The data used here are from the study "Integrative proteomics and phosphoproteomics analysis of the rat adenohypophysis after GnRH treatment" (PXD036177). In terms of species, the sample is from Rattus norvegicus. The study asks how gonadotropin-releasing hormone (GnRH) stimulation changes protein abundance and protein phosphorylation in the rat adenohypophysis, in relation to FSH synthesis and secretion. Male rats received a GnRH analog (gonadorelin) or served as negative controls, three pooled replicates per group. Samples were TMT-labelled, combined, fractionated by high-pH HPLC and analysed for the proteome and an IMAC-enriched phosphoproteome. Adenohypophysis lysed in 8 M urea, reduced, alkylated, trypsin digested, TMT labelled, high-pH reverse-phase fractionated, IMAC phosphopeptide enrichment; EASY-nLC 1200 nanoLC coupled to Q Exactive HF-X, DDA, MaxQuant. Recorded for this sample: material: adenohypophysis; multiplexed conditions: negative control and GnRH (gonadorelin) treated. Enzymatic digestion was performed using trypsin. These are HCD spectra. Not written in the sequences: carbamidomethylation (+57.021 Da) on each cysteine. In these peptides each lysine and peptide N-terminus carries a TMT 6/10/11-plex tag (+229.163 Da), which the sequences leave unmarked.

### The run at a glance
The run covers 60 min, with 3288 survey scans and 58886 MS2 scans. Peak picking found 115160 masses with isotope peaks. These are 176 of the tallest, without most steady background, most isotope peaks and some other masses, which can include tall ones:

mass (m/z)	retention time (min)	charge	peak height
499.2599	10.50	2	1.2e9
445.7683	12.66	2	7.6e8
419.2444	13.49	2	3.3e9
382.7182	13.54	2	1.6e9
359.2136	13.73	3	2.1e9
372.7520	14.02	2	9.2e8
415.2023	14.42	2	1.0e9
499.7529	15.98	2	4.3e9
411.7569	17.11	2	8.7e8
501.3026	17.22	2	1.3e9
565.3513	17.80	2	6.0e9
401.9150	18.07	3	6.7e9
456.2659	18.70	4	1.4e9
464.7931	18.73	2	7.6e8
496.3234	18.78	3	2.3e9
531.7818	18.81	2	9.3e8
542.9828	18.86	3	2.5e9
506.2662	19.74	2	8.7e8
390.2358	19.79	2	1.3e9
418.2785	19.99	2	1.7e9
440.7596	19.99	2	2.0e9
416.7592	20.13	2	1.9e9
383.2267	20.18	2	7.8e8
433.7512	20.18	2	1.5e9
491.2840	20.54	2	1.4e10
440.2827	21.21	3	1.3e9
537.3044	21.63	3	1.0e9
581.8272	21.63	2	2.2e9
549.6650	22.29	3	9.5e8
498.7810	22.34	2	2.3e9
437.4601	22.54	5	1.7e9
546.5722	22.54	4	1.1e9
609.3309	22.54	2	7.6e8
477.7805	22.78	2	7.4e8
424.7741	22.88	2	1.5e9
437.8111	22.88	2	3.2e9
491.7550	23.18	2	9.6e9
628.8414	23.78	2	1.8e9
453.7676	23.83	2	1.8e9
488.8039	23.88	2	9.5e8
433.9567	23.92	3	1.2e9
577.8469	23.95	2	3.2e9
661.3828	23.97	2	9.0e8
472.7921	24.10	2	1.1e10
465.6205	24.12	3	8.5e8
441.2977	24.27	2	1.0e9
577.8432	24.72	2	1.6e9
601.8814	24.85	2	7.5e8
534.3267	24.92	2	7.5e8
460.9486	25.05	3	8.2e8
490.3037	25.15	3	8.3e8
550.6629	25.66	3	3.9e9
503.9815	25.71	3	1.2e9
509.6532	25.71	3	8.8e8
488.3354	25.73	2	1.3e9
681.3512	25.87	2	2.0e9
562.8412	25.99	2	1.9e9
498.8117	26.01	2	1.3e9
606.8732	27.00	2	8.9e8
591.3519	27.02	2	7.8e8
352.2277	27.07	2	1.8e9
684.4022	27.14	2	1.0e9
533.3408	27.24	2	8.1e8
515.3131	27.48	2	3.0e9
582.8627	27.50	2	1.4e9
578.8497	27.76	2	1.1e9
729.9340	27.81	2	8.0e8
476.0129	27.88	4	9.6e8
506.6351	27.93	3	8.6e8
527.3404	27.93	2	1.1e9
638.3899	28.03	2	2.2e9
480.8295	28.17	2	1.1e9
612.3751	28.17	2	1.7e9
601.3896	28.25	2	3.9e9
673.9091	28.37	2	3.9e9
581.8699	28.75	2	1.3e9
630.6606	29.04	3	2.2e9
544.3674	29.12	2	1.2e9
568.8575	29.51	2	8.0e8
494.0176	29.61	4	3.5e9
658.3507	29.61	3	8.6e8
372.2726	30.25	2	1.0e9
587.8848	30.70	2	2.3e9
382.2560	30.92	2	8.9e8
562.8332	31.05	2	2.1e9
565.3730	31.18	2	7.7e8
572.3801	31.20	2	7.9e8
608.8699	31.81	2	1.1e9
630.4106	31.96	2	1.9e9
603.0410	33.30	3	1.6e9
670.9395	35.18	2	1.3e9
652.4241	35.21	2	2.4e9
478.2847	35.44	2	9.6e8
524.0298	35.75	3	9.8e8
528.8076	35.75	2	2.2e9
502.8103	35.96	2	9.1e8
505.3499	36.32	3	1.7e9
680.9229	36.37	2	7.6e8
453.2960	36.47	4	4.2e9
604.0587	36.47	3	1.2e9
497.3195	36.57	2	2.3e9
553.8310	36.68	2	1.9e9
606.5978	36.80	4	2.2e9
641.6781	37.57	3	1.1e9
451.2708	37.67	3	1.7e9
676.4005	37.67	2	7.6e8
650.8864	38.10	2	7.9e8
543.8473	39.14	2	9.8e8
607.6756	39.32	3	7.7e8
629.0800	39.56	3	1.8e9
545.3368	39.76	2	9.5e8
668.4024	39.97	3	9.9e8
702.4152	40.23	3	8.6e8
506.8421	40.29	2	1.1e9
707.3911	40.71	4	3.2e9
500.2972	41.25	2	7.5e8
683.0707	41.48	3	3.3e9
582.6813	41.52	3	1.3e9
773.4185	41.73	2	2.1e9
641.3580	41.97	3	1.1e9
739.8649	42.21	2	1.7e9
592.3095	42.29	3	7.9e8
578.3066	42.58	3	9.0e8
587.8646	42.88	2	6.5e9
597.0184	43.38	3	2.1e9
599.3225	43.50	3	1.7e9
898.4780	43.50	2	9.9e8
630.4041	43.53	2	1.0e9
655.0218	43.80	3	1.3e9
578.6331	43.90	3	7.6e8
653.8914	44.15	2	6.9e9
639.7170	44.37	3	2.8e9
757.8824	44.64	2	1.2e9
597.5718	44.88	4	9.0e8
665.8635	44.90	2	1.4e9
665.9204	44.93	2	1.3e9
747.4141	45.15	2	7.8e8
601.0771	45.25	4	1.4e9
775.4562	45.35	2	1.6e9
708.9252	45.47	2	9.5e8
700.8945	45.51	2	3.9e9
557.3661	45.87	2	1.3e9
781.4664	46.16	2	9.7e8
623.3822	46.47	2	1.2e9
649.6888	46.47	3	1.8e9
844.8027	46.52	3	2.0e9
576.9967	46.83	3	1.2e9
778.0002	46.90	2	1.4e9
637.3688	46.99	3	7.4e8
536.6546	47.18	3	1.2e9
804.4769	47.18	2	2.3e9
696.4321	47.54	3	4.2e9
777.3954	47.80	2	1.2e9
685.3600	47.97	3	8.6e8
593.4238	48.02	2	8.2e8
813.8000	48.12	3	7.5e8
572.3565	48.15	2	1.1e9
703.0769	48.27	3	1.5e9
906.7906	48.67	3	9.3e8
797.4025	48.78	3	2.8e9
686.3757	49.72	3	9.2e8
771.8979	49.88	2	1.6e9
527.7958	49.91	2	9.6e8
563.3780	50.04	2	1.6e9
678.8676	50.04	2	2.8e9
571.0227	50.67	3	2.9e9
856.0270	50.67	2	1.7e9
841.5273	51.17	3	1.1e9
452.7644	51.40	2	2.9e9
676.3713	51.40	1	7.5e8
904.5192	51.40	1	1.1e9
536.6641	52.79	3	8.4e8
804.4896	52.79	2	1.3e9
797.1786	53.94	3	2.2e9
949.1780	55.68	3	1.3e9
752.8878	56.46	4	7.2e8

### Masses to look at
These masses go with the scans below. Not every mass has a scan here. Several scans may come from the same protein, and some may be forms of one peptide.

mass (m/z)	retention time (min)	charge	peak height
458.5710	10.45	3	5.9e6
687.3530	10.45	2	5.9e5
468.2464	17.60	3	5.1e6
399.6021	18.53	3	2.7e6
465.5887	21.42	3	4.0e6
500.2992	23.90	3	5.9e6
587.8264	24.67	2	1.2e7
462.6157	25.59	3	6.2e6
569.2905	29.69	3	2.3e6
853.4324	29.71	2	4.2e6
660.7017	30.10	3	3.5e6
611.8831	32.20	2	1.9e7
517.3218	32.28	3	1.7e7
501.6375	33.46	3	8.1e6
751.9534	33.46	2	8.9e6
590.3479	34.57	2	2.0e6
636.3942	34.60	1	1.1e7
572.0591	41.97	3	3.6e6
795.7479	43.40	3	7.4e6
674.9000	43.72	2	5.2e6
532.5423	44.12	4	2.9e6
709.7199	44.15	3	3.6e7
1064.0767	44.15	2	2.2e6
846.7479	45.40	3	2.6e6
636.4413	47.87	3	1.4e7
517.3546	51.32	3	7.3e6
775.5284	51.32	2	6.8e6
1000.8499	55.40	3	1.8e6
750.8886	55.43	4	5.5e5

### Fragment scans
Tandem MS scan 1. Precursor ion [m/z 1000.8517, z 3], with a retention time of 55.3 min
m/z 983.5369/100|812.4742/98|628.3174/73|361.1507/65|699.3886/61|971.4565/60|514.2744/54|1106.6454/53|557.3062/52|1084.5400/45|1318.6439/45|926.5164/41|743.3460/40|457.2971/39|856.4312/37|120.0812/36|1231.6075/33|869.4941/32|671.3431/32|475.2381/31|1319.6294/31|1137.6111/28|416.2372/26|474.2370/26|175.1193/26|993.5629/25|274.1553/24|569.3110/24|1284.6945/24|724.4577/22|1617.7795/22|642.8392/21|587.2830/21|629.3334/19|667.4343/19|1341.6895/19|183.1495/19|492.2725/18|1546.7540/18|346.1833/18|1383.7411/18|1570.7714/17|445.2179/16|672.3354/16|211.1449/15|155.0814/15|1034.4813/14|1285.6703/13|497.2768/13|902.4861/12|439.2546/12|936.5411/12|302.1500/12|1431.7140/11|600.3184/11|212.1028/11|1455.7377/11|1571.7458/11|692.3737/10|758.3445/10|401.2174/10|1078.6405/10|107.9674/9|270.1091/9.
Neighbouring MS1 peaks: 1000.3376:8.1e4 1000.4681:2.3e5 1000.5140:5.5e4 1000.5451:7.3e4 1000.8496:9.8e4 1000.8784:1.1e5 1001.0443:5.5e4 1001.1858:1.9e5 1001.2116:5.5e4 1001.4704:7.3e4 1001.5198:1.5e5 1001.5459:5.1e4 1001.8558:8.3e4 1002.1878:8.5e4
Top candidate: GEPSVIGGGPGFVADLSFLDLDNPAGNR (99%)
From: Complement component C7 (C7, A0ABK0M8W6)
Peaks accounted for: 983.54 b9, 812.47 b6, 628.32 y6, 699.39 b5, 971.46 y9, 514.27 y5, 1084.54 y10, 1318.64 y12, 926.52 b8, 743.35 y7, 856.43 y8, 120.08 imm(F), 1231.61 y11, 869.49 b7, 1137.61 b11, 416.24 b2, 175.12 y1, 1617.78 y15, 587.28 internal-PGFVAD, 1546.75 y14, 346.18 y3, 1383.74 b13, 155.08 internal-GP, 302.15 internal-PGF, 1431.71 y13, 600.32 b4, 212.10 internal-NP, 401.22 internal-PGFV
Another precursor seems to contribute: QVPLGPDGLPLLDGGPPLGSFADGPLDR (3+, m/z 1000.54): 457.30 b2, 557.31 y5, 667.43 b4, 672.34 y6, 724.46 b5, 936.54 b7, 993.56 b8, 1106.65 b9, 1341.69 y13

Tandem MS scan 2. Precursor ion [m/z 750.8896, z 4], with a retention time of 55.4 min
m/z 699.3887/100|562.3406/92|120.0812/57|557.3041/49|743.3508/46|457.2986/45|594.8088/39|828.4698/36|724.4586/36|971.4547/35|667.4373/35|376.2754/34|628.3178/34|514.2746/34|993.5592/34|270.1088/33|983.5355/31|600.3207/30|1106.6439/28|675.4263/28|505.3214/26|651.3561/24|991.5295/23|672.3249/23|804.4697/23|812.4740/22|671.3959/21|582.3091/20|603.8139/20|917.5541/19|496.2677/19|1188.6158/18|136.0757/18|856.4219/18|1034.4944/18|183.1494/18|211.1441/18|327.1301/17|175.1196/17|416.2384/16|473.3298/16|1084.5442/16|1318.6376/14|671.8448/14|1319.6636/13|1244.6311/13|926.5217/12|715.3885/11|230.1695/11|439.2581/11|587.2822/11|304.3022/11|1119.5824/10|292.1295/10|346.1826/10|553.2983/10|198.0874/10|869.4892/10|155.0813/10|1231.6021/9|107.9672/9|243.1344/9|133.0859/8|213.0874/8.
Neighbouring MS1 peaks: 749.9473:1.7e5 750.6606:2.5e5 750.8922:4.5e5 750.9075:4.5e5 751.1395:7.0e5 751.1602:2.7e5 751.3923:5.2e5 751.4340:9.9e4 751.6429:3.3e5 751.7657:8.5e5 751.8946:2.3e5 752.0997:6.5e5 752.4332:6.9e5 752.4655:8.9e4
The same neutral mass as scan 1, in a different charge state and at about the same time. The peaks in common include that scan's y5, y6, y7, y8, y9, y10, y11 and y12.
Top candidate: GEPSVIGGGPGFVADLSFLDLDNPAGNR (99%)
From: Complement component C7 (C7, A0ABK0M8W6)
Peaks accounted for: 699.39 b5, 120.08 imm(F), 743.35 y7, 971.45 y9, 628.32 y6, 514.27 y5, 983.54 b9, 600.32 b4, 812.47 b6, 671.40 a5, 582.31 b4-H2O, 856.42 y8, 327.13 internal-DNP, 175.12 y1, 416.24 b2, 1084.54 y10, 1318.64 y12, 1244.63 y25²⁺, 926.52 b8, 230.17 intact tag, 587.28 internal-PGFVAD, 1119.58 b11-H2O, 346.18 y3, 869.49 b7, 1231.60 y11
Another precursor seems to contribute: QVPLGPDGLPLLDGGPPLGSFADGPLDR (4+, m/z 750.66): 457.30 b2, 557.30 y5, 667.44 b4, 724.46 b5, 993.56 b8, 1034.49 y10, 1106.64 b9

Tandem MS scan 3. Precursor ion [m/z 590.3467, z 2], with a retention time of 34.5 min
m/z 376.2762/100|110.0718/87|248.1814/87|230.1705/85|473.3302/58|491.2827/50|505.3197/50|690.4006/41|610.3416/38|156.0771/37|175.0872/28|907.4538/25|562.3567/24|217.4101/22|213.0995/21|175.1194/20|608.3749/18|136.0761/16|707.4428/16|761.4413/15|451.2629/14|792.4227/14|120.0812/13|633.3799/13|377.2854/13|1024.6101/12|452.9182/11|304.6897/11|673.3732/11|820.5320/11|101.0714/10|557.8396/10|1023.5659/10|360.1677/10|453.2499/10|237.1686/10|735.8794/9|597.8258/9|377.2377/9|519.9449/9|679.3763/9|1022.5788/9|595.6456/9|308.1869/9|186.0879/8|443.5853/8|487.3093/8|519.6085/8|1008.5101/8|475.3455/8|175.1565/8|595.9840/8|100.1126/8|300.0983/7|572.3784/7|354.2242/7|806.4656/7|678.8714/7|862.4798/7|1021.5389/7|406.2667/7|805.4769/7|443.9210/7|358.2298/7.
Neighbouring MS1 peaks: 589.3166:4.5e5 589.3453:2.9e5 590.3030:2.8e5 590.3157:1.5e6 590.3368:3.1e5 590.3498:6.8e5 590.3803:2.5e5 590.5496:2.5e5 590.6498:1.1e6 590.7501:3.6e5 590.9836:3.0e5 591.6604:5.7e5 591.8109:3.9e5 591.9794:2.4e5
Top candidate: HLQVIFGH (60%); or something else (40%)
From: ubiquitinyl hydrolase 1 (Usp9x, A0A0G2K2C7), if the peptide is right
Peaks accounted for: 110.07 imm(H), 230.17 intact tag, 156.08 y1, 213.10 y2, 608.37 b3, 707.44 b4, 120.08 imm(F), 1024.61 b7, 820.53 b5, 101.07 imm(Q), 360.17 y3, 354.22 b4²⁺

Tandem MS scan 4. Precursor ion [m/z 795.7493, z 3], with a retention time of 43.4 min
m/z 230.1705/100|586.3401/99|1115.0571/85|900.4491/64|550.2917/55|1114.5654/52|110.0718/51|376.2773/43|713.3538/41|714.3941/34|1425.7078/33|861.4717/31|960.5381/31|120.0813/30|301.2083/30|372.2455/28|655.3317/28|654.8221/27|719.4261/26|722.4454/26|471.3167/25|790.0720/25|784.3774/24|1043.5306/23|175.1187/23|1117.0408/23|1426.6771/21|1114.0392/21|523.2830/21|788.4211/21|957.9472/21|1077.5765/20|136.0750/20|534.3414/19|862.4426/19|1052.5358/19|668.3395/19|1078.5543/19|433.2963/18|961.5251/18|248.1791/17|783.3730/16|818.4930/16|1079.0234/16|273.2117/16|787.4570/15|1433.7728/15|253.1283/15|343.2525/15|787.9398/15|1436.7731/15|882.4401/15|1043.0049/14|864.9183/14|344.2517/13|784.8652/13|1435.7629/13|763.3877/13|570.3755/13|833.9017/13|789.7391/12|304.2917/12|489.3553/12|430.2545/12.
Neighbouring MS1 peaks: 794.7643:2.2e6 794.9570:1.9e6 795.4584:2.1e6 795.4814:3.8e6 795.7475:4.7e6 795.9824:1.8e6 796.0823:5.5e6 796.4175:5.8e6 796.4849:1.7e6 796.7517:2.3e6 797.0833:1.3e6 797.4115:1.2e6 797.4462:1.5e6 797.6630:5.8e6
Top candidate: unknown

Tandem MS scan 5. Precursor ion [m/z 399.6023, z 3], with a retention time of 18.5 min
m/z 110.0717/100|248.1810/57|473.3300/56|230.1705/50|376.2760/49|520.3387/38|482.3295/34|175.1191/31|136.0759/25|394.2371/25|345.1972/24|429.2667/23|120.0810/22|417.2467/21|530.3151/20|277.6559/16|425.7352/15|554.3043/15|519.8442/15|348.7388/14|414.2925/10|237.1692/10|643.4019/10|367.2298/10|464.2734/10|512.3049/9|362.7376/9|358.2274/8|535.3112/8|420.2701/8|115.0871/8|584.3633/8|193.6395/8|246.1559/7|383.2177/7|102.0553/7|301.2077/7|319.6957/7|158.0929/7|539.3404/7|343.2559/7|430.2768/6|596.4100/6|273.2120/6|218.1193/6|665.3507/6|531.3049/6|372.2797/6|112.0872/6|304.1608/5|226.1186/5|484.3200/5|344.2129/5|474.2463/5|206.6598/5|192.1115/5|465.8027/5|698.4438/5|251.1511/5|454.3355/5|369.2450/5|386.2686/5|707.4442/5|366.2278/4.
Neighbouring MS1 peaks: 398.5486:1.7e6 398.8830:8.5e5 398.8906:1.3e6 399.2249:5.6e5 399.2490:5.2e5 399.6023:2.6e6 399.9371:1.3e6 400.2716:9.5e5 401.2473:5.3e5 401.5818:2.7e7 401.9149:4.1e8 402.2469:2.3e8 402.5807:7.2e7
Top candidate: LAGRPPK (30%); or something else (70%)
From: IQ motif containing E (Iqce, A0ABK0M2F5), if the peptide is right
Peaks accounted for: 473.33 y2, 230.17 intact tag, 376.28 y1, 414.29 b2, 237.17 y2²⁺, 362.74 b5²⁺, 343.26 b1, 112.09 imm(R-NH3), 707.44 b5-NH3
Another precursor seems to contribute: QATLHLER (3+, m/z 399.57): 175.12 y1, 304.16 y2, 417.25 y3, 429.27 b2, 530.32 b3, 554.30 y4, 643.40 b4

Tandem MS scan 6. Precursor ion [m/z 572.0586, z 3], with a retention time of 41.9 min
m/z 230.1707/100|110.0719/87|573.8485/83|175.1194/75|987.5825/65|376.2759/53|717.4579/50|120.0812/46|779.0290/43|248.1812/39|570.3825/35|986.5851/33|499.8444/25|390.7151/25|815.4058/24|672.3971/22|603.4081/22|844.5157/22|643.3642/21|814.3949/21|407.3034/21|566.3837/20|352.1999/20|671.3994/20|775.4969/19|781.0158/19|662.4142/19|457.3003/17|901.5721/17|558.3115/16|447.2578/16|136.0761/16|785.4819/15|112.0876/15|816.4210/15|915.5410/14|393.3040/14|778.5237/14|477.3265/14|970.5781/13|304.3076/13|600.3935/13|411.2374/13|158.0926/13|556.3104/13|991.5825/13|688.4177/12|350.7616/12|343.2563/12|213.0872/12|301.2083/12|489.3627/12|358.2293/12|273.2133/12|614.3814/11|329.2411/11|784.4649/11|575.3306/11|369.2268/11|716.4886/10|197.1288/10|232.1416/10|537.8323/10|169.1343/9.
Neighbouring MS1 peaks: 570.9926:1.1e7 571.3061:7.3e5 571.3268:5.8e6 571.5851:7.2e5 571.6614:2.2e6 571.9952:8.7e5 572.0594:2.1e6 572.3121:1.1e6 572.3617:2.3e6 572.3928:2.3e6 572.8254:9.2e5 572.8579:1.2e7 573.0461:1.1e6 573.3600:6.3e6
Top candidate: KLIGQLNLK (90%)
From: ubiquitinyl hydrolase 1 (Usp9x, A0A0G2K2C7)
Peaks accounted for: 230.17 intact tag, 376.28 y1, 499.84 b5²⁺, 603.41 y3, 407.30 b3²⁺, 566.38 prec-NH3³⁺, 901.57 y6, 350.76 b2²⁺, 489.36 y2, 716.49 y4
Another precursor seems to contribute: AGVIFPVGR (2+, m/z 572.86): 175.12 y1, 232.14 y2, 358.23 b2, 457.30 b3, 570.38 b4, 575.33 y5, 688.42 y6, 717.46 b5

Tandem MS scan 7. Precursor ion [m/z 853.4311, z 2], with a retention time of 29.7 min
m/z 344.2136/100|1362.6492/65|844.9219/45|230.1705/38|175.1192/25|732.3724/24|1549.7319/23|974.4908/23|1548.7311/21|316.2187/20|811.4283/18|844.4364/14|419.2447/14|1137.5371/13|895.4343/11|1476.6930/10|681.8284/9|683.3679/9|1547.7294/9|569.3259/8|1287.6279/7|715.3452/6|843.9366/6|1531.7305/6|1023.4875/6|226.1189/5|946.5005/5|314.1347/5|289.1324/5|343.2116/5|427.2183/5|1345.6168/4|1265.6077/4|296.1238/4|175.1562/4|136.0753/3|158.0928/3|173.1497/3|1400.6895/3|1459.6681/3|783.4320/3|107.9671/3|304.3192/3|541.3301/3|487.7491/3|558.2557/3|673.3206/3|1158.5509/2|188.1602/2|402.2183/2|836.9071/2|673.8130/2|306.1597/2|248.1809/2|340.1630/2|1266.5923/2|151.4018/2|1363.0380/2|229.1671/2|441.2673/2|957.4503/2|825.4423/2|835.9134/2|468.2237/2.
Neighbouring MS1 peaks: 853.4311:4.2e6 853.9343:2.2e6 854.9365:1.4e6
Top candidate: NPQNQYPSELMR (99%)
From: DNA replication licensing factor MCM7 (Mcm7, A6KSS8)
Peaks accounted for: 344.21 b1, 1362.65 y11, 844.92 prec-NH3²⁺, 230.17 intact tag, 175.12 y1, 732.37 y6, 974.49 b6, 316.22 a1, 811.43 b5, 419.24 y3, 1137.54 y9, 895.43 y7, 681.83 y11²⁺, 683.37 b4, 569.33 b3, 1287.63 b9, 715.35 y6-NH3, 1531.73 b11, 1023.49 y8, 226.12 internal-PQ, 946.50 a6, 314.13 internal-PSE, 289.13 y2-NH3, 427.22 internal-PSEL, 1345.62 y11-NH3, 1265.61 y10, 296.12 internal-PSE-H2O, 136.08 imm(Y), 158.09 y1-NH3, 783.43 a5, 541.33 a3, 673.32 y11-NH3²⁺, 402.22 y3-NH3, 306.16 y2, 340.16 internal-PQN, 441.27 b2, 468.22 internal-PQNQ

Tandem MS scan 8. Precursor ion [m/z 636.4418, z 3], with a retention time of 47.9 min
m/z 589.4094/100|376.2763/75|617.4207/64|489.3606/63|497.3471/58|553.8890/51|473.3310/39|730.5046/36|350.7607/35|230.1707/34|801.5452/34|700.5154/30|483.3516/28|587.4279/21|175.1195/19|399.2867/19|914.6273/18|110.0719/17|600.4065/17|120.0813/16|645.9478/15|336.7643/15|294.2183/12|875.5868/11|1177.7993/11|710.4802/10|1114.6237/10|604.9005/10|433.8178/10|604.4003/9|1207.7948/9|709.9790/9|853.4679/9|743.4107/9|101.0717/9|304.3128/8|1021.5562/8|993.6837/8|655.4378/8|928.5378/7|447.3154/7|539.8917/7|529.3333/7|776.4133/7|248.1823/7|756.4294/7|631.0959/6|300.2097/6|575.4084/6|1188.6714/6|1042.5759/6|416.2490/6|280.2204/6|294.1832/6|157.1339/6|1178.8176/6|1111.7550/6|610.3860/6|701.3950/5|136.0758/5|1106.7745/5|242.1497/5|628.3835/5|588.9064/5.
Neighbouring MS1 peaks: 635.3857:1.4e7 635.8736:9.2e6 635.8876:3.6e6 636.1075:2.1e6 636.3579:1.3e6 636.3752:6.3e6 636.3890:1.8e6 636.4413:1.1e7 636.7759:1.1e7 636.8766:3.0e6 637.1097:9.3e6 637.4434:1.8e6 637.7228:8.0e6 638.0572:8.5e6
Top candidate: KLPPVLAIQLK (99%)
From: ubiquitinyl hydrolase 1 (Usp9x, A0A0G2K2C7)
Peaks accounted for: 589.41 b7²⁺, 376.28 y1, 617.42 y3, 489.36 y2, 497.35 b5²⁺, 553.89 b6²⁺, 730.50 y4, 350.76 b2²⁺, 230.17 intact tag, 801.55 y5, 700.52 b2, 587.43 b1, 399.29 b3²⁺, 914.63 y6, 645.95 b8²⁺, 294.22 b1²⁺, 1177.80 b7, 710.48 b9²⁺ isotope, 604.90 y9²⁺ isotope, 604.40 y9²⁺, 1207.79 y9, 709.98 b9²⁺, 101.07 imm(Q), 993.68 b5, 294.18 internal-PPV, 1106.77 b6, 242.15 internal-IQ

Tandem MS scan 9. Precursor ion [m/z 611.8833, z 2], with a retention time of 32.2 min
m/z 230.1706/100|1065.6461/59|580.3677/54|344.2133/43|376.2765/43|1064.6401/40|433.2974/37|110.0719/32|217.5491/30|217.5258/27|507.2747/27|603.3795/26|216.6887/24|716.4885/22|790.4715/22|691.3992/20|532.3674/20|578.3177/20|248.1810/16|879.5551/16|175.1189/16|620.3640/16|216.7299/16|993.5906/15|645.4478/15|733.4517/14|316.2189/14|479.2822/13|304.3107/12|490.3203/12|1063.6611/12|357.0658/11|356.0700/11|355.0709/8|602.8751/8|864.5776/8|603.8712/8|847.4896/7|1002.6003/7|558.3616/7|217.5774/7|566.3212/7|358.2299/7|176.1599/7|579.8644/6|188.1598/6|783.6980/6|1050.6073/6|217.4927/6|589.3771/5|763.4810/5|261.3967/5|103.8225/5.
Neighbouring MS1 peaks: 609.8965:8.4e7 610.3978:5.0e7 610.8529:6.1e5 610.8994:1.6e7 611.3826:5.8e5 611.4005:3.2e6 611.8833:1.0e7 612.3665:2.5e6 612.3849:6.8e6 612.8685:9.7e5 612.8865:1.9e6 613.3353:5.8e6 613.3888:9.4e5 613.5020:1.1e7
Top candidate: NYALVGK (99%)
From: Complement component C7 (C7, A0ABK0M8W6)
Peaks accounted for: 230.17 intact tag, 344.21 b1, 376.28 y1, 433.30 y2, 507.27 b2, 716.49 y5, 790.47 b5, 691.40 b4, 532.37 y3, 578.32 b3, 879.56 y6, 645.45 y4, 316.22 a1, 479.28 a2, 602.88 prec-H2O²⁺, 847.49 b6

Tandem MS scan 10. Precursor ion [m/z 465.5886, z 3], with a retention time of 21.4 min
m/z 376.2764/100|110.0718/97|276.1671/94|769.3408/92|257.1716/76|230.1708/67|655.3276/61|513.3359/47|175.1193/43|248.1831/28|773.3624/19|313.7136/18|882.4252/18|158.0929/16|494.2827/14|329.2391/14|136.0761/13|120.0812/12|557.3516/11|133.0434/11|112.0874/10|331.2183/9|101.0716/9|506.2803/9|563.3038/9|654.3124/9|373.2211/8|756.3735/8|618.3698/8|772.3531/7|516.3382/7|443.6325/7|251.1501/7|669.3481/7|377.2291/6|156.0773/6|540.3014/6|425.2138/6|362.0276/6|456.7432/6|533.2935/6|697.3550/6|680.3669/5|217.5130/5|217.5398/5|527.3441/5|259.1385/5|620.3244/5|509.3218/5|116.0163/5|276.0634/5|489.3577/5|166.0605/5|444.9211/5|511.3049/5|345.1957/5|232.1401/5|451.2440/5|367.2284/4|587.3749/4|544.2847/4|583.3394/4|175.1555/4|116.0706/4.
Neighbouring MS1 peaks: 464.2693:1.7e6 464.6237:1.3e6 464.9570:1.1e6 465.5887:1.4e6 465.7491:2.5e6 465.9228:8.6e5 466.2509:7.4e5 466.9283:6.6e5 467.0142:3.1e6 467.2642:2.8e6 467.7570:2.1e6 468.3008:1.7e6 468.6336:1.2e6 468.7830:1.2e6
Top candidate: TYCDLHK (99%)
From: Voltage-gated inwardly rectifying potassium channel KCNH2 (Kcnh2, O08962) (or a close relative)
Peaks accounted for: 376.28 y1, 110.07 imm(H), 769.34 b4, 257.17 y2²⁺, 230.17 intact tag, 513.34 y2, 313.71 y3²⁺, 882.43 b5, 494.28 b2, 136.08 imm(Y), 133.04 imm(C(cam)), 331.22 b1, 654.31 b3, 251.15 internal-LH, 276.06 internal-CD, 451.24 y5²⁺

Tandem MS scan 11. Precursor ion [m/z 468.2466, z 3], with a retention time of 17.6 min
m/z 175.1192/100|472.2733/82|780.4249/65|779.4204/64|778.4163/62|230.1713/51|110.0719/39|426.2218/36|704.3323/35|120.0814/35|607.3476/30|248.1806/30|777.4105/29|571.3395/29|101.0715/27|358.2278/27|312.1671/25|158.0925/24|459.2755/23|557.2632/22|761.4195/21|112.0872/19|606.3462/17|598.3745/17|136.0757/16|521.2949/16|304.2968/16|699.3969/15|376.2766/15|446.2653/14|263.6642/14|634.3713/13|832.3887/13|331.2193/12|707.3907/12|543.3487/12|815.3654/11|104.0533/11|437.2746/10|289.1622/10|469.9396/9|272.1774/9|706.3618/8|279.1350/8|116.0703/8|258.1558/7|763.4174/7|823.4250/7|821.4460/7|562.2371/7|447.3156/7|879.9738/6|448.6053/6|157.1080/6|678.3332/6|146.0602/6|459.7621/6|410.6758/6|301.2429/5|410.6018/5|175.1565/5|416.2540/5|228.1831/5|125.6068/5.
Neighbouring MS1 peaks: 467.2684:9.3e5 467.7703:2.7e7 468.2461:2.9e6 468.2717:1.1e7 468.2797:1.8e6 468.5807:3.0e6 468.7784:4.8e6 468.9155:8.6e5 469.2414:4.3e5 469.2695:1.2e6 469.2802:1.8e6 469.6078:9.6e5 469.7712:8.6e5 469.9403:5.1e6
Top candidate: QNVQFMHNR (99%)
From: ubiquitinyl hydrolase 1 (Usp9x, A0A0G2K2C7)
Peaks accounted for: 175.12 y1, 472.27 b2, 230.17 intact tag, 110.07 imm(H), 426.22 y3, 704.33 y5, 120.08 imm(F), 571.34 b3, 101.07 imm(Q), 358.23 b1, 158.09 y1-NH3, 557.26 y4, 112.09 imm(R-NH3), 699.40 b4, 832.39 y6, 543.35 a3, 815.37 y6-NH3, 104.05 imm(M), 289.16 y2, 279.14 y4²⁺, 157.11 y1-H2O

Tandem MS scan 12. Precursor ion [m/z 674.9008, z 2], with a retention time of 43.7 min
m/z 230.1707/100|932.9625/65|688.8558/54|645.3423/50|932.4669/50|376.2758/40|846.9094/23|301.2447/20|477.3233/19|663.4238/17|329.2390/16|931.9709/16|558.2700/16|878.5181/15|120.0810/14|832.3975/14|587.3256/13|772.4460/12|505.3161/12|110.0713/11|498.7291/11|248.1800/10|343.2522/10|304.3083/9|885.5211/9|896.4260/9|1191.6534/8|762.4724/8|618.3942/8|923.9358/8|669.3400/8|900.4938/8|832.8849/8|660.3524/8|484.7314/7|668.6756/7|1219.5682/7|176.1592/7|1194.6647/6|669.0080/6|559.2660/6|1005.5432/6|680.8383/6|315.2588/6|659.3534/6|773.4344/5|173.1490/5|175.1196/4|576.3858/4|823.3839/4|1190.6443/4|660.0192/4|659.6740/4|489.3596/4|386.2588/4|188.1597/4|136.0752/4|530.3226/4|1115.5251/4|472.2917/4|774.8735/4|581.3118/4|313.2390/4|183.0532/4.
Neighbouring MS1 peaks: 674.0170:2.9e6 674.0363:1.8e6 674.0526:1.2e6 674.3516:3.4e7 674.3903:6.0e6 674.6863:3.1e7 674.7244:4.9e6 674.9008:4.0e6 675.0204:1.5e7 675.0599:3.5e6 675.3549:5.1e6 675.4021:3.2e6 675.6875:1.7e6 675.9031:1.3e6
Top candidate: LEDICLK (35%); or something else (65%)
From: Calmodulin-regulated spectrin-associated protein 2 (Camsap2, D4AEC2), if the peptide is right
Peaks accounted for: 230.17 intact tag, 376.28 y1, 587.33 b3, 343.25 b1, 762.47 y4, 315.26 a1, 489.36 y2, 472.29 b2

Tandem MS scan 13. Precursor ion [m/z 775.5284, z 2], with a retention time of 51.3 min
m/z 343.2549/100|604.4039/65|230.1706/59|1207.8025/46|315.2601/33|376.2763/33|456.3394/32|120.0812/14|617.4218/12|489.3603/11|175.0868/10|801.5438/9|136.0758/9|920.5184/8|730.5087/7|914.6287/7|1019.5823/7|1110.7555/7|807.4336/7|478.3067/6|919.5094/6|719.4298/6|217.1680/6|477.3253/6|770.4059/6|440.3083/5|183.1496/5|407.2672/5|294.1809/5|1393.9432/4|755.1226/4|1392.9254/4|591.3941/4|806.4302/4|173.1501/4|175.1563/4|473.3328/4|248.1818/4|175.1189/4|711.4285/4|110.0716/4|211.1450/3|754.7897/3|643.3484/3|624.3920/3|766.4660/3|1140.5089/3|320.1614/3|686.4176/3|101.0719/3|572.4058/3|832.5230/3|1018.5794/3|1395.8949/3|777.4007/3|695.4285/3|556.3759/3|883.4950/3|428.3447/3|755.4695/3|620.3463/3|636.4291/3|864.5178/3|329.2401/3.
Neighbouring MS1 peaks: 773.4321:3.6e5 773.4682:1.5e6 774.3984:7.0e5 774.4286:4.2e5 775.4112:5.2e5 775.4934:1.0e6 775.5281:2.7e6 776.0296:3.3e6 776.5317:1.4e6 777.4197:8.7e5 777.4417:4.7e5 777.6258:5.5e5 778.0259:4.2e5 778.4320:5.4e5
Relative to scan 8, this peptide measures about 357.26 Da lighter. The peaks in common include that scan's y1, y2, y3, y4, y5, y6, y9 and y9²⁺. Moved by the same mass: scan 8's b2 to 343.25 (b1 here), b5 to 636.43 (b4 here).
Top candidate: LPPVLAIQLK (99%)
From: ubiquitinyl hydrolase 1 (Usp9x, A0A0G2K2C7)
Peaks accounted for: 343.25 b1, 604.40 y9²⁺, 230.17 intact tag, 1207.80 y9, 315.26 a1, 376.28 y1, 617.42 y3, 489.36 y2, 801.54 y5, 730.51 y4, 914.63 y6, 1110.76 y8, 478.31 internal-PPVLA, 440.31 b2, 407.27 internal-PPVL, 294.18 internal-PPV, 101.07 imm(Q), 636.43 b4

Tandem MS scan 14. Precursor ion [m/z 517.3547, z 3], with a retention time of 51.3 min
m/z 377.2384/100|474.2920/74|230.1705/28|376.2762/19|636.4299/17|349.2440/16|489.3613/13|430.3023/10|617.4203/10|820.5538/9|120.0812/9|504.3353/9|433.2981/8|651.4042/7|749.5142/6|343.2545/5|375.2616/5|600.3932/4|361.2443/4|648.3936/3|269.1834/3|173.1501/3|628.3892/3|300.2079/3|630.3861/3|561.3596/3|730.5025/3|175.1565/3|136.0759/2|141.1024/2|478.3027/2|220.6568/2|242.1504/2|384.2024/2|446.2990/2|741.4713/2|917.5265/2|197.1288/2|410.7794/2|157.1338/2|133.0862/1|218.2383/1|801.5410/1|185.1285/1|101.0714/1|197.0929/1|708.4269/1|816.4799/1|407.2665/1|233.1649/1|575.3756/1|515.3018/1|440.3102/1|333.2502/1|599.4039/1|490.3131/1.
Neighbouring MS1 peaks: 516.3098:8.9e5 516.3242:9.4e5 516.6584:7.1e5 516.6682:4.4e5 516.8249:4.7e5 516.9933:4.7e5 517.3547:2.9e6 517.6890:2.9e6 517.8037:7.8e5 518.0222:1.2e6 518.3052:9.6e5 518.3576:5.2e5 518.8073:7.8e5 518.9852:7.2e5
Same neutral mass as scan 13, in a different charge state and at about the same time. The peaks in common include scan 13's b1, b2, b4, y1, y2, y3, y4 and y5.
Top candidate: LPPVLAIQLK (99%)
From: ubiquitinyl hydrolase 1 (Usp9x, A0A0G2K2C7)
Peaks accounted for: 230.17 intact tag, 376.28 y1, 636.43 b4, 489.36 y2, 617.42 y3, 820.55 b6, 749.51 b5, 343.25 b1, 600.39 y3-NH3, 730.50 y4, 478.30 internal-PPVLA, 801.54 y5, 101.07 imm(Q), 407.27 internal-PPVL, 440.31 b2

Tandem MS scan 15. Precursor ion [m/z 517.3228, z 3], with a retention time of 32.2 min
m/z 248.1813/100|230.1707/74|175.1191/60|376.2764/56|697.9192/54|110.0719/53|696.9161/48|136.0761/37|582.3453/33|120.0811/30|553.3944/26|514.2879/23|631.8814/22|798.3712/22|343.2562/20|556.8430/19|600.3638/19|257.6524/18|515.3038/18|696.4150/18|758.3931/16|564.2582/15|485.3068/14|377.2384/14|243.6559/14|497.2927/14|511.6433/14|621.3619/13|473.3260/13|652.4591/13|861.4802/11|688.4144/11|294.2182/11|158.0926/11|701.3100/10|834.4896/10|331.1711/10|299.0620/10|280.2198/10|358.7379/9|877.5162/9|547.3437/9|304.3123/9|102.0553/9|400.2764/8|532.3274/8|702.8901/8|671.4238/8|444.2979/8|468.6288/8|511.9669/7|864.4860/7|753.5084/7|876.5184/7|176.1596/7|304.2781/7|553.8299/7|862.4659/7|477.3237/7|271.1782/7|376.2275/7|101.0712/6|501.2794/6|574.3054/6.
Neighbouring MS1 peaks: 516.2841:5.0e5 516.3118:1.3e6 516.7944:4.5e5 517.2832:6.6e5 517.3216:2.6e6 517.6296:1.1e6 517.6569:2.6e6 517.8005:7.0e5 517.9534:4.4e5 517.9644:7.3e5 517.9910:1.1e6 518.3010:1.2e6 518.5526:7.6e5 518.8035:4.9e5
Top candidate: KEYNIGVLR (99%)
From: ubiquitinyl hydrolase 1 (Usp9x, A0A0G2K2C7)
Peaks accounted for: 230.17 intact tag, 175.12 y1, 136.08 imm(Y), 582.35 b6²⁺, 631.88 b7²⁺, 497.29 b4²⁺, 511.64 prec-NH3³⁺, 688.41 b8²⁺, 294.22 b1²⁺, 158.09 y1-NH3, 834.49 y7, 358.74 b2²⁺, 102.06 imm(E), 671.42 y6, 444.30 y4, 553.83 b5²⁺, 271.18 y2-NH3
Another precursor seems to contribute: LPLVTPHTQCR (3+, m/z 517.63): 553.39 b3, 564.26 y4, 652.46 b4, 753.51 b5, 798.37 y6

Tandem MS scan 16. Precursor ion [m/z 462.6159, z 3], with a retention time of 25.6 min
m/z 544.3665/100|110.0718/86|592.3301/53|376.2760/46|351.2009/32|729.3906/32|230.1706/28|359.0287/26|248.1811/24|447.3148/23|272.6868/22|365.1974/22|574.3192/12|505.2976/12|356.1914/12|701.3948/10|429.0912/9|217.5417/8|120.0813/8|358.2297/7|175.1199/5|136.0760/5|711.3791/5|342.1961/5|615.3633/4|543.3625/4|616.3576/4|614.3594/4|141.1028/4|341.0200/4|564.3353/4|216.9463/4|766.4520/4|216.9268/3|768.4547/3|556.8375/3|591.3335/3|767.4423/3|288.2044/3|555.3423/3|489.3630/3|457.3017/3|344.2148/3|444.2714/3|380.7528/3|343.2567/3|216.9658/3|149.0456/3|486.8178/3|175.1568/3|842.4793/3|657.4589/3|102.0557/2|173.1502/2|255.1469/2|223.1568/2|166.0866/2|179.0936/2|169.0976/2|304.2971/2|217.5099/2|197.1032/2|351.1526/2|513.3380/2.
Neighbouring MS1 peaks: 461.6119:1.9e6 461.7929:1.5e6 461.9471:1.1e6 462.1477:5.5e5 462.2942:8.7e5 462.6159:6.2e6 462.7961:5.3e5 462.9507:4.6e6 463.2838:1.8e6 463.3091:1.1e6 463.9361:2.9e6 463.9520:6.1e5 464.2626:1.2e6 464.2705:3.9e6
Top candidate: QFSHIPAK (99%)
From: Calmodulin-regulated spectrin-associated protein 2 (Camsap2, D4AEC2)
Peaks accounted for: 544.37 y3, 110.07 imm(H), 592.33 b3, 376.28 y1, 729.39 b4, 230.17 intact tag, 447.31 y2, 272.69 y3²⁺, 365.20 b4²⁺, 574.32 b3-H2O, 505.30 b2, 356.19 b4-H2O²⁺, 701.39 a4, 120.08 imm(F), 358.23 b1, 711.38 b4-H2O, 141.10 internal-PA-CO, 564.34 a3, 842.48 b5, 169.10 internal-PA

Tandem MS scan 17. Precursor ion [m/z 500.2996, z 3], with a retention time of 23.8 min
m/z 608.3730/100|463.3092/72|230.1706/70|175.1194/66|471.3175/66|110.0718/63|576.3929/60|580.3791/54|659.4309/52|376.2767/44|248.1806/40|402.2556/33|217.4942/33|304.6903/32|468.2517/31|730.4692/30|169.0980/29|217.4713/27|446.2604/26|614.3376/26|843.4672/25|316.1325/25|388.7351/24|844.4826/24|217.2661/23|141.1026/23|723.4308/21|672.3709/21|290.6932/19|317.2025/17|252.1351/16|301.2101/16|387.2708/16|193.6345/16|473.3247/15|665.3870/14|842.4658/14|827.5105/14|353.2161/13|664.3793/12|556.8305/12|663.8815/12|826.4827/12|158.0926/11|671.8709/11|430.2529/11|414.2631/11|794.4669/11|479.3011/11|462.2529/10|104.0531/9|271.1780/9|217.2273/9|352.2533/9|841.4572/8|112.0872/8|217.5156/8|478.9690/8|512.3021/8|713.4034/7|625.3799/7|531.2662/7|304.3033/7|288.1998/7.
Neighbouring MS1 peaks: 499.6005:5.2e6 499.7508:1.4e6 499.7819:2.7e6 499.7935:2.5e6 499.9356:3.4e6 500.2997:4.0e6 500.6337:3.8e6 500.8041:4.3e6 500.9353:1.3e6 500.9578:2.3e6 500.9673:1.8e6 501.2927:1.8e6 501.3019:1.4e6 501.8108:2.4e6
Top candidate: ALGHPAM(+15.99)LSK (99%)
From: ubiquitinyl hydrolase 1 (Usp9x, A0A0G2K2C7)
Peaks accounted for: 608.37 b4, 463.31 y2, 230.17 intact tag, 471.32 b3, 110.07 imm(H), 576.39 y3, 580.38 a4, 659.43 y4-CH4SO, 376.28 y1, 304.69 b4²⁺, 730.47 y5-CH4SO, 446.26 y6²⁺, 316.13 internal-PAM(+15.99), 388.74 b6²⁺, 723.43 y4, 301.21 b1, 353.22 b5²⁺, 414.26 y6-CH4SO²⁺, 794.47 y5, 479.30 prec-CH4SO³⁺ isotope, 462.25 b7²⁺, 104.05 imm(M), 478.97 prec-CH4SO³⁺

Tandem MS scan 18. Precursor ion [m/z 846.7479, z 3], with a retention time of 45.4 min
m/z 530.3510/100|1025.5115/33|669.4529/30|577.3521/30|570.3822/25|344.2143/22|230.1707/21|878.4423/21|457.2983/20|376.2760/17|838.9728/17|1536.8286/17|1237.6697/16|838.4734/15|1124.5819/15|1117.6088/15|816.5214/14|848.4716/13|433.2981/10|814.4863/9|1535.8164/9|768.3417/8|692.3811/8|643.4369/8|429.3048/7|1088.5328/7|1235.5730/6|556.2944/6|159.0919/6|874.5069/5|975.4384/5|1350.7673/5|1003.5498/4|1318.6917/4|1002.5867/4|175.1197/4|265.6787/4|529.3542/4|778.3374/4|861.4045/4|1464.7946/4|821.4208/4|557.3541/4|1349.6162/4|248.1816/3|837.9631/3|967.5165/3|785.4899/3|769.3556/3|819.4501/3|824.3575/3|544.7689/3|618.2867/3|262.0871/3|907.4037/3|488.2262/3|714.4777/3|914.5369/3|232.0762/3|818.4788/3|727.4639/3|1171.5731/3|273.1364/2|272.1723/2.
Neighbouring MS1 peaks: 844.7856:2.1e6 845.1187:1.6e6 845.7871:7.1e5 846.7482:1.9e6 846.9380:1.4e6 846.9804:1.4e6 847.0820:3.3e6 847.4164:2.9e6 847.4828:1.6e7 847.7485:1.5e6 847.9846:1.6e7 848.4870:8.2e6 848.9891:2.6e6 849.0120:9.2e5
Top candidate: NPDGTM(+15.99)NLM(+15.99)NWECAIPGK (99%)
From: SUMO-conjugating enzyme UBC9 (Ube2i, P63281)
Peaks accounted for: 530.35 y3, 344.21 b1, 230.17 intact tag, 376.28 y1, 433.30 y2, 643.44 y4, 1088.53 b8, 1235.57 b9, 556.29 b3, 159.09 imm(W), 874.51 y6, 975.44 b7, 1003.55 y7, 265.68 y3²⁺, 861.40 b6, 1349.62 b10, 714.48 y5, 1171.57 b9-CH4SO
Another precursor seems to contribute: NILVFGEDGSGK (2+, m/z 847.48): 457.30 b2, 570.38 b3, 577.35 y4, 669.45 b4, 692.38 y5, 816.52 b5, 821.42 y6, 878.44 y7, 1002.59 b7, 1025.51 y8, 1117.61 b8, 1124.58 y9, 1237.67 y10, 1318.69 b11

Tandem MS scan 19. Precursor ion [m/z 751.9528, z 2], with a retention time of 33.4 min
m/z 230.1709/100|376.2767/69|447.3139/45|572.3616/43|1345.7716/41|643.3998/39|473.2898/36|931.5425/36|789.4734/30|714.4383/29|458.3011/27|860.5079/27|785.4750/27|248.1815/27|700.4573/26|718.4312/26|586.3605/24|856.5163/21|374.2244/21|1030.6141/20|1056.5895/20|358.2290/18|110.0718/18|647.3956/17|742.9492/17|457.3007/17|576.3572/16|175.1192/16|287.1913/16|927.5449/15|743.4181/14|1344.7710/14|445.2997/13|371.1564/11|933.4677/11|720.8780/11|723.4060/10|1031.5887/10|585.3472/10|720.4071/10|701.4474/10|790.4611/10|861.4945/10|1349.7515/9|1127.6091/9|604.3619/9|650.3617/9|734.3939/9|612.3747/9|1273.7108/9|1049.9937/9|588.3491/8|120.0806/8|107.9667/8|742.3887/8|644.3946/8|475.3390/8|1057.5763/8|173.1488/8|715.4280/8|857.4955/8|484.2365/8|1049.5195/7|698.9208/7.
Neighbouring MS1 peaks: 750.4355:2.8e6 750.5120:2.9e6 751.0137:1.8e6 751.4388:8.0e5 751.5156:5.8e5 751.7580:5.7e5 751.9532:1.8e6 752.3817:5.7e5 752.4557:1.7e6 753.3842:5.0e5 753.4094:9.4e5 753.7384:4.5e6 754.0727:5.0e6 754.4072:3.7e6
Top candidate: GSVVAAAAAEAK (99%)
From: Methyl-CpG-binding protein 2 (Mecp2, Q00566)
Peaks accounted for: 230.17 intact tag, 376.28 y1, 447.31 y2, 572.36 b4, 643.40 b5, 473.29 b3, 931.54 y8, 789.47 y6, 714.44 b6, 860.51 y7, 785.48 b7, 718.43 y5, 856.52 b8, 374.22 b2, 1030.61 y9, 1056.59 b10, 647.40 y4, 742.95 prec-H2O²⁺, 576.36 y3, 287.19 b1, 927.54 b9, 445.30 a3

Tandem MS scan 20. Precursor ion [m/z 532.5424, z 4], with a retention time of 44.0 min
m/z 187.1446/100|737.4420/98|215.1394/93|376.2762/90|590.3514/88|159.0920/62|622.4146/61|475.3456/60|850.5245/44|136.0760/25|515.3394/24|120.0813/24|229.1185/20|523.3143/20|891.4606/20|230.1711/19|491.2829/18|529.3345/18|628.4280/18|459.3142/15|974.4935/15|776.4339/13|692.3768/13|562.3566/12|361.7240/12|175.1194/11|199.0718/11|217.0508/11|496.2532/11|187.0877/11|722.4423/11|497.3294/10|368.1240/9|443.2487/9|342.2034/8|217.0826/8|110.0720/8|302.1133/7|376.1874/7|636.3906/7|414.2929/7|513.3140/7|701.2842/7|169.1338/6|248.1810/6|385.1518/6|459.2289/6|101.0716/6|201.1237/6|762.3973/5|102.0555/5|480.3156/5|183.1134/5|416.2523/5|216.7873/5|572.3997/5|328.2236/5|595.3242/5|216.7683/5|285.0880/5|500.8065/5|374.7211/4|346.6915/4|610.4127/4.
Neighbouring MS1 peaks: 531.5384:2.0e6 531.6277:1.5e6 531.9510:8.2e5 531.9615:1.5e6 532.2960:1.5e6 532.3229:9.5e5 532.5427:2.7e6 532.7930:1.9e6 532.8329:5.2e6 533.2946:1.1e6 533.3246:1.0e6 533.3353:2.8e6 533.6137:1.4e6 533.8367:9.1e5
Top candidate: ALTLPGSSENEYIM(+15.99)K (90%)
From: Exportin-2 (Cse1l, A0ABK0L107)
Peaks accounted for: 376.28 y1, 136.08 imm(Y), 515.34 b3, 523.31 y2, 230.17 intact tag, 628.43 b4, 459.31 y2-CH4SO, 497.33 b3-H2O, 636.39 y3, 414.29 b2, 102.06 imm(E), 572.40 y3-CH4SO, 610.41 b4-H2O

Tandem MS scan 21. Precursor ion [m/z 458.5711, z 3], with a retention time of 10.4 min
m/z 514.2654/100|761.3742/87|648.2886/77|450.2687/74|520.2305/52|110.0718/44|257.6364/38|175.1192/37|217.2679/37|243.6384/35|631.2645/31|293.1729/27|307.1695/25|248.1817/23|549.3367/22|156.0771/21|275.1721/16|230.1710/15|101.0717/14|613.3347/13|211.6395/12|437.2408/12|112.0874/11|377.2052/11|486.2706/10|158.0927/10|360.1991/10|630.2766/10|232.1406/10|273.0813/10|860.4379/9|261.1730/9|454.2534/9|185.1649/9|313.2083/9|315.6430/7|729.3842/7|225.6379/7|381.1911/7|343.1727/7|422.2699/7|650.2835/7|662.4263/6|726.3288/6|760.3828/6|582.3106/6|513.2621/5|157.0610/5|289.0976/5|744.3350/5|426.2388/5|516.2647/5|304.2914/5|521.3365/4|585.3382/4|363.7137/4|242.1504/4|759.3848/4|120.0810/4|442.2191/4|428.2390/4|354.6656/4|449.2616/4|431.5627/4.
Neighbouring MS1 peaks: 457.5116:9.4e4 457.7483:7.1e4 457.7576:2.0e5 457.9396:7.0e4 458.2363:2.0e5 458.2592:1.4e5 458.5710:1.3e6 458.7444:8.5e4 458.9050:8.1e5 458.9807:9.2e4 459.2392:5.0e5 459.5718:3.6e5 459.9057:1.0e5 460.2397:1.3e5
Top candidate: M(+15.99)HVLQCQGR (99%)
From: Complement component C7 (C7, A0ABK0M8W6)
Peaks accounted for: 514.27 b2, 761.37 y6, 648.29 y5, 450.27 b2-CH4SO, 520.23 y4, 110.07 imm(H), 257.64 b2²⁺, 175.12 y1, 631.26 y5-NH3, 307.17 b3²⁺, 549.34 b3-CH4SO, 230.17 intact tag, 101.07 imm(Q), 613.33 b3, 437.24 prec-CH4SO³⁺, 112.09 imm(R-NH3), 377.21 b1, 486.27 a2, 158.09 y1-NH3, 360.20 y3, 232.14 y2, 860.44 y7, 381.19 y6²⁺, 343.17 y3-NH3, 289.10 internal-QC, 585.34 a3, 363.71 b4²⁺, 242.15 internal-LQ

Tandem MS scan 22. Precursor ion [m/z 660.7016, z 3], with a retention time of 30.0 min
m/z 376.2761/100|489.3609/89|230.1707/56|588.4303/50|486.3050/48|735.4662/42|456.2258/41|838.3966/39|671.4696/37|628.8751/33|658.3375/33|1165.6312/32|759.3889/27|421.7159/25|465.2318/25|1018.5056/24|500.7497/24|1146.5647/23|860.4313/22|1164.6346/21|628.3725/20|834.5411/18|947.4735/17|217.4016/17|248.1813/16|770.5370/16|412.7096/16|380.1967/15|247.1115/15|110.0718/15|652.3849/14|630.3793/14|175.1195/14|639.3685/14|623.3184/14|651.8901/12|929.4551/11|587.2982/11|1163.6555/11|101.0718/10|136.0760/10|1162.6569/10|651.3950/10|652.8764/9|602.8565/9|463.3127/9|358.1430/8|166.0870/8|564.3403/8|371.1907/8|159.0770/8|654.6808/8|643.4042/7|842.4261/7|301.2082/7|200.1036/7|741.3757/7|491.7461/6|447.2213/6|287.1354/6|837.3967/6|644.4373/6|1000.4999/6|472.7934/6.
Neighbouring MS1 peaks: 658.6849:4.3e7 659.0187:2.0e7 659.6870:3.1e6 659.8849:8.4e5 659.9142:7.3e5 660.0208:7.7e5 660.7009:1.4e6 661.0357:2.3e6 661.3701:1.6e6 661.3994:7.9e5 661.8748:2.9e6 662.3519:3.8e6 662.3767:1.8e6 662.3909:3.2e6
Top candidate: GEGGGATTSAQVM(+15.99)VIK (99%)
From: Methyl-CpG-binding protein 2 (Mecp2, Q00566)
Peaks accounted for: 376.28 y1, 489.36 y2, 230.17 intact tag, 588.43 y3, 735.47 y4, 671.47 y4-CH4SO, 658.34 b6, 759.39 b7, 1018.51 b10, 1146.56 b11, 860.43 b8, 834.54 y5, 947.47 b9, 770.54 y5-CH4SO, 639.37 prec-CH4SO³⁺, 929.46 b9-H2O, 587.30 b5, 101.07 imm(Q), 652.88 y10-H2O²⁺, 842.43 b8-H2O, 741.38 b7-H2O, 287.14 internal-SAQ, 1000.50 b10-H2O

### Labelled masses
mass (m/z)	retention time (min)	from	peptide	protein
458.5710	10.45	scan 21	M(+15.99)HVLQCQGR	Complement component C7 (A0ABK0M8W6)
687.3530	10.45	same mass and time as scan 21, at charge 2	M(+15.99)HVLQCQGR	Complement component C7 (A0ABK0M8W6)
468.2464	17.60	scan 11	QNVQFMHNR	Usp9x
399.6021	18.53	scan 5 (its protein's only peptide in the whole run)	LAGRPPK (only a guess)	Iqce, if the peptide is right (rests on one peptide)
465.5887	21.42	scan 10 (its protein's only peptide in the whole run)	TYCDLHK	Kcnh2 (or a close relative) (rests on one peptide)
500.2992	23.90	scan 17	ALGHPAM(+15.99)LSK	Usp9x
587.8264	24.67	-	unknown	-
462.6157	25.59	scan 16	QFSHIPAK	Camsap2
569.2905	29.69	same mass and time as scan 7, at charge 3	NPQNQYPSELMR	Mcm7
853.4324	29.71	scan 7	NPQNQYPSELMR	Mcm7
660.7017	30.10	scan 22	GEGGGATTSAQVM(+15.99)VIK	Mecp2
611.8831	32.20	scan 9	NYALVGK	Complement component C7 (A0ABK0M8W6)
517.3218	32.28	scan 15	KEYNIGVLR	Usp9x
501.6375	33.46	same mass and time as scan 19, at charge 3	GSVVAAAAAEAK	Mecp2
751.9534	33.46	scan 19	GSVVAAAAAEAK	Mecp2
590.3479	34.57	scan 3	HLQVIFGH (uncertain)	Usp9x, if the peptide is right
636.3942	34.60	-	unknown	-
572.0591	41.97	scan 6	KLIGQLNLK	Usp9x
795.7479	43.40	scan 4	unknown	-
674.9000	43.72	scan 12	LEDICLK (only a guess)	Camsap2, if the peptide is right
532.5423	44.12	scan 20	ALTLPGSSENEYIM(+15.99)K	Cse1l
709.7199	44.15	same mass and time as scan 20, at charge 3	ALTLPGSSENEYIM(+15.99)K	Cse1l
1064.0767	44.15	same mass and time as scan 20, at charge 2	ALTLPGSSENEYIM(+15.99)K	Cse1l
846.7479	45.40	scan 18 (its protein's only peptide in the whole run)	NPDGTM(+15.99)NLM(+15.99)NWECAIPGK	Ube2i (rests on one peptide)
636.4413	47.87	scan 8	KLPPVLAIQLK	Usp9x
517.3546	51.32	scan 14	LPPVLAIQLK	Usp9x
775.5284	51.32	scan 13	LPPVLAIQLK	Usp9x
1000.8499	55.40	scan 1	GEPSVIGGGPGFVADLSFLDLDNPAGNR	Complement component C7 (A0ABK0M8W6)
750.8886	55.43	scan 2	GEPSVIGGGPGFVADLSFLDLDNPAGNR	Complement component C7 (A0ABK0M8W6)

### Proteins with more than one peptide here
- Scans 1, 2, 9 and 21: 3 peptides of Complement component C7 (C7, A0ABK0M8W6). These scans cover residues 353-380 and 726-741 of its 824 residues.
- Scans 6, 8, 11, 13, 14, 15 and 17: 6 peptides of ubiquitinyl hydrolase 1 (Usp9x, A0A0G2K2C7). These scans cover residues 953-961, 1642-1650, 1708-1717, 1793-1803 and 1999-2007 of its 2559 residues. Scan 3 may belong here too.
- Scans 19 and 22: 2 peptides of Methyl-CpG-binding protein 2 (Mecp2, Q00566). These scans cover residues 234-249 and 273-284 of its 492 residues.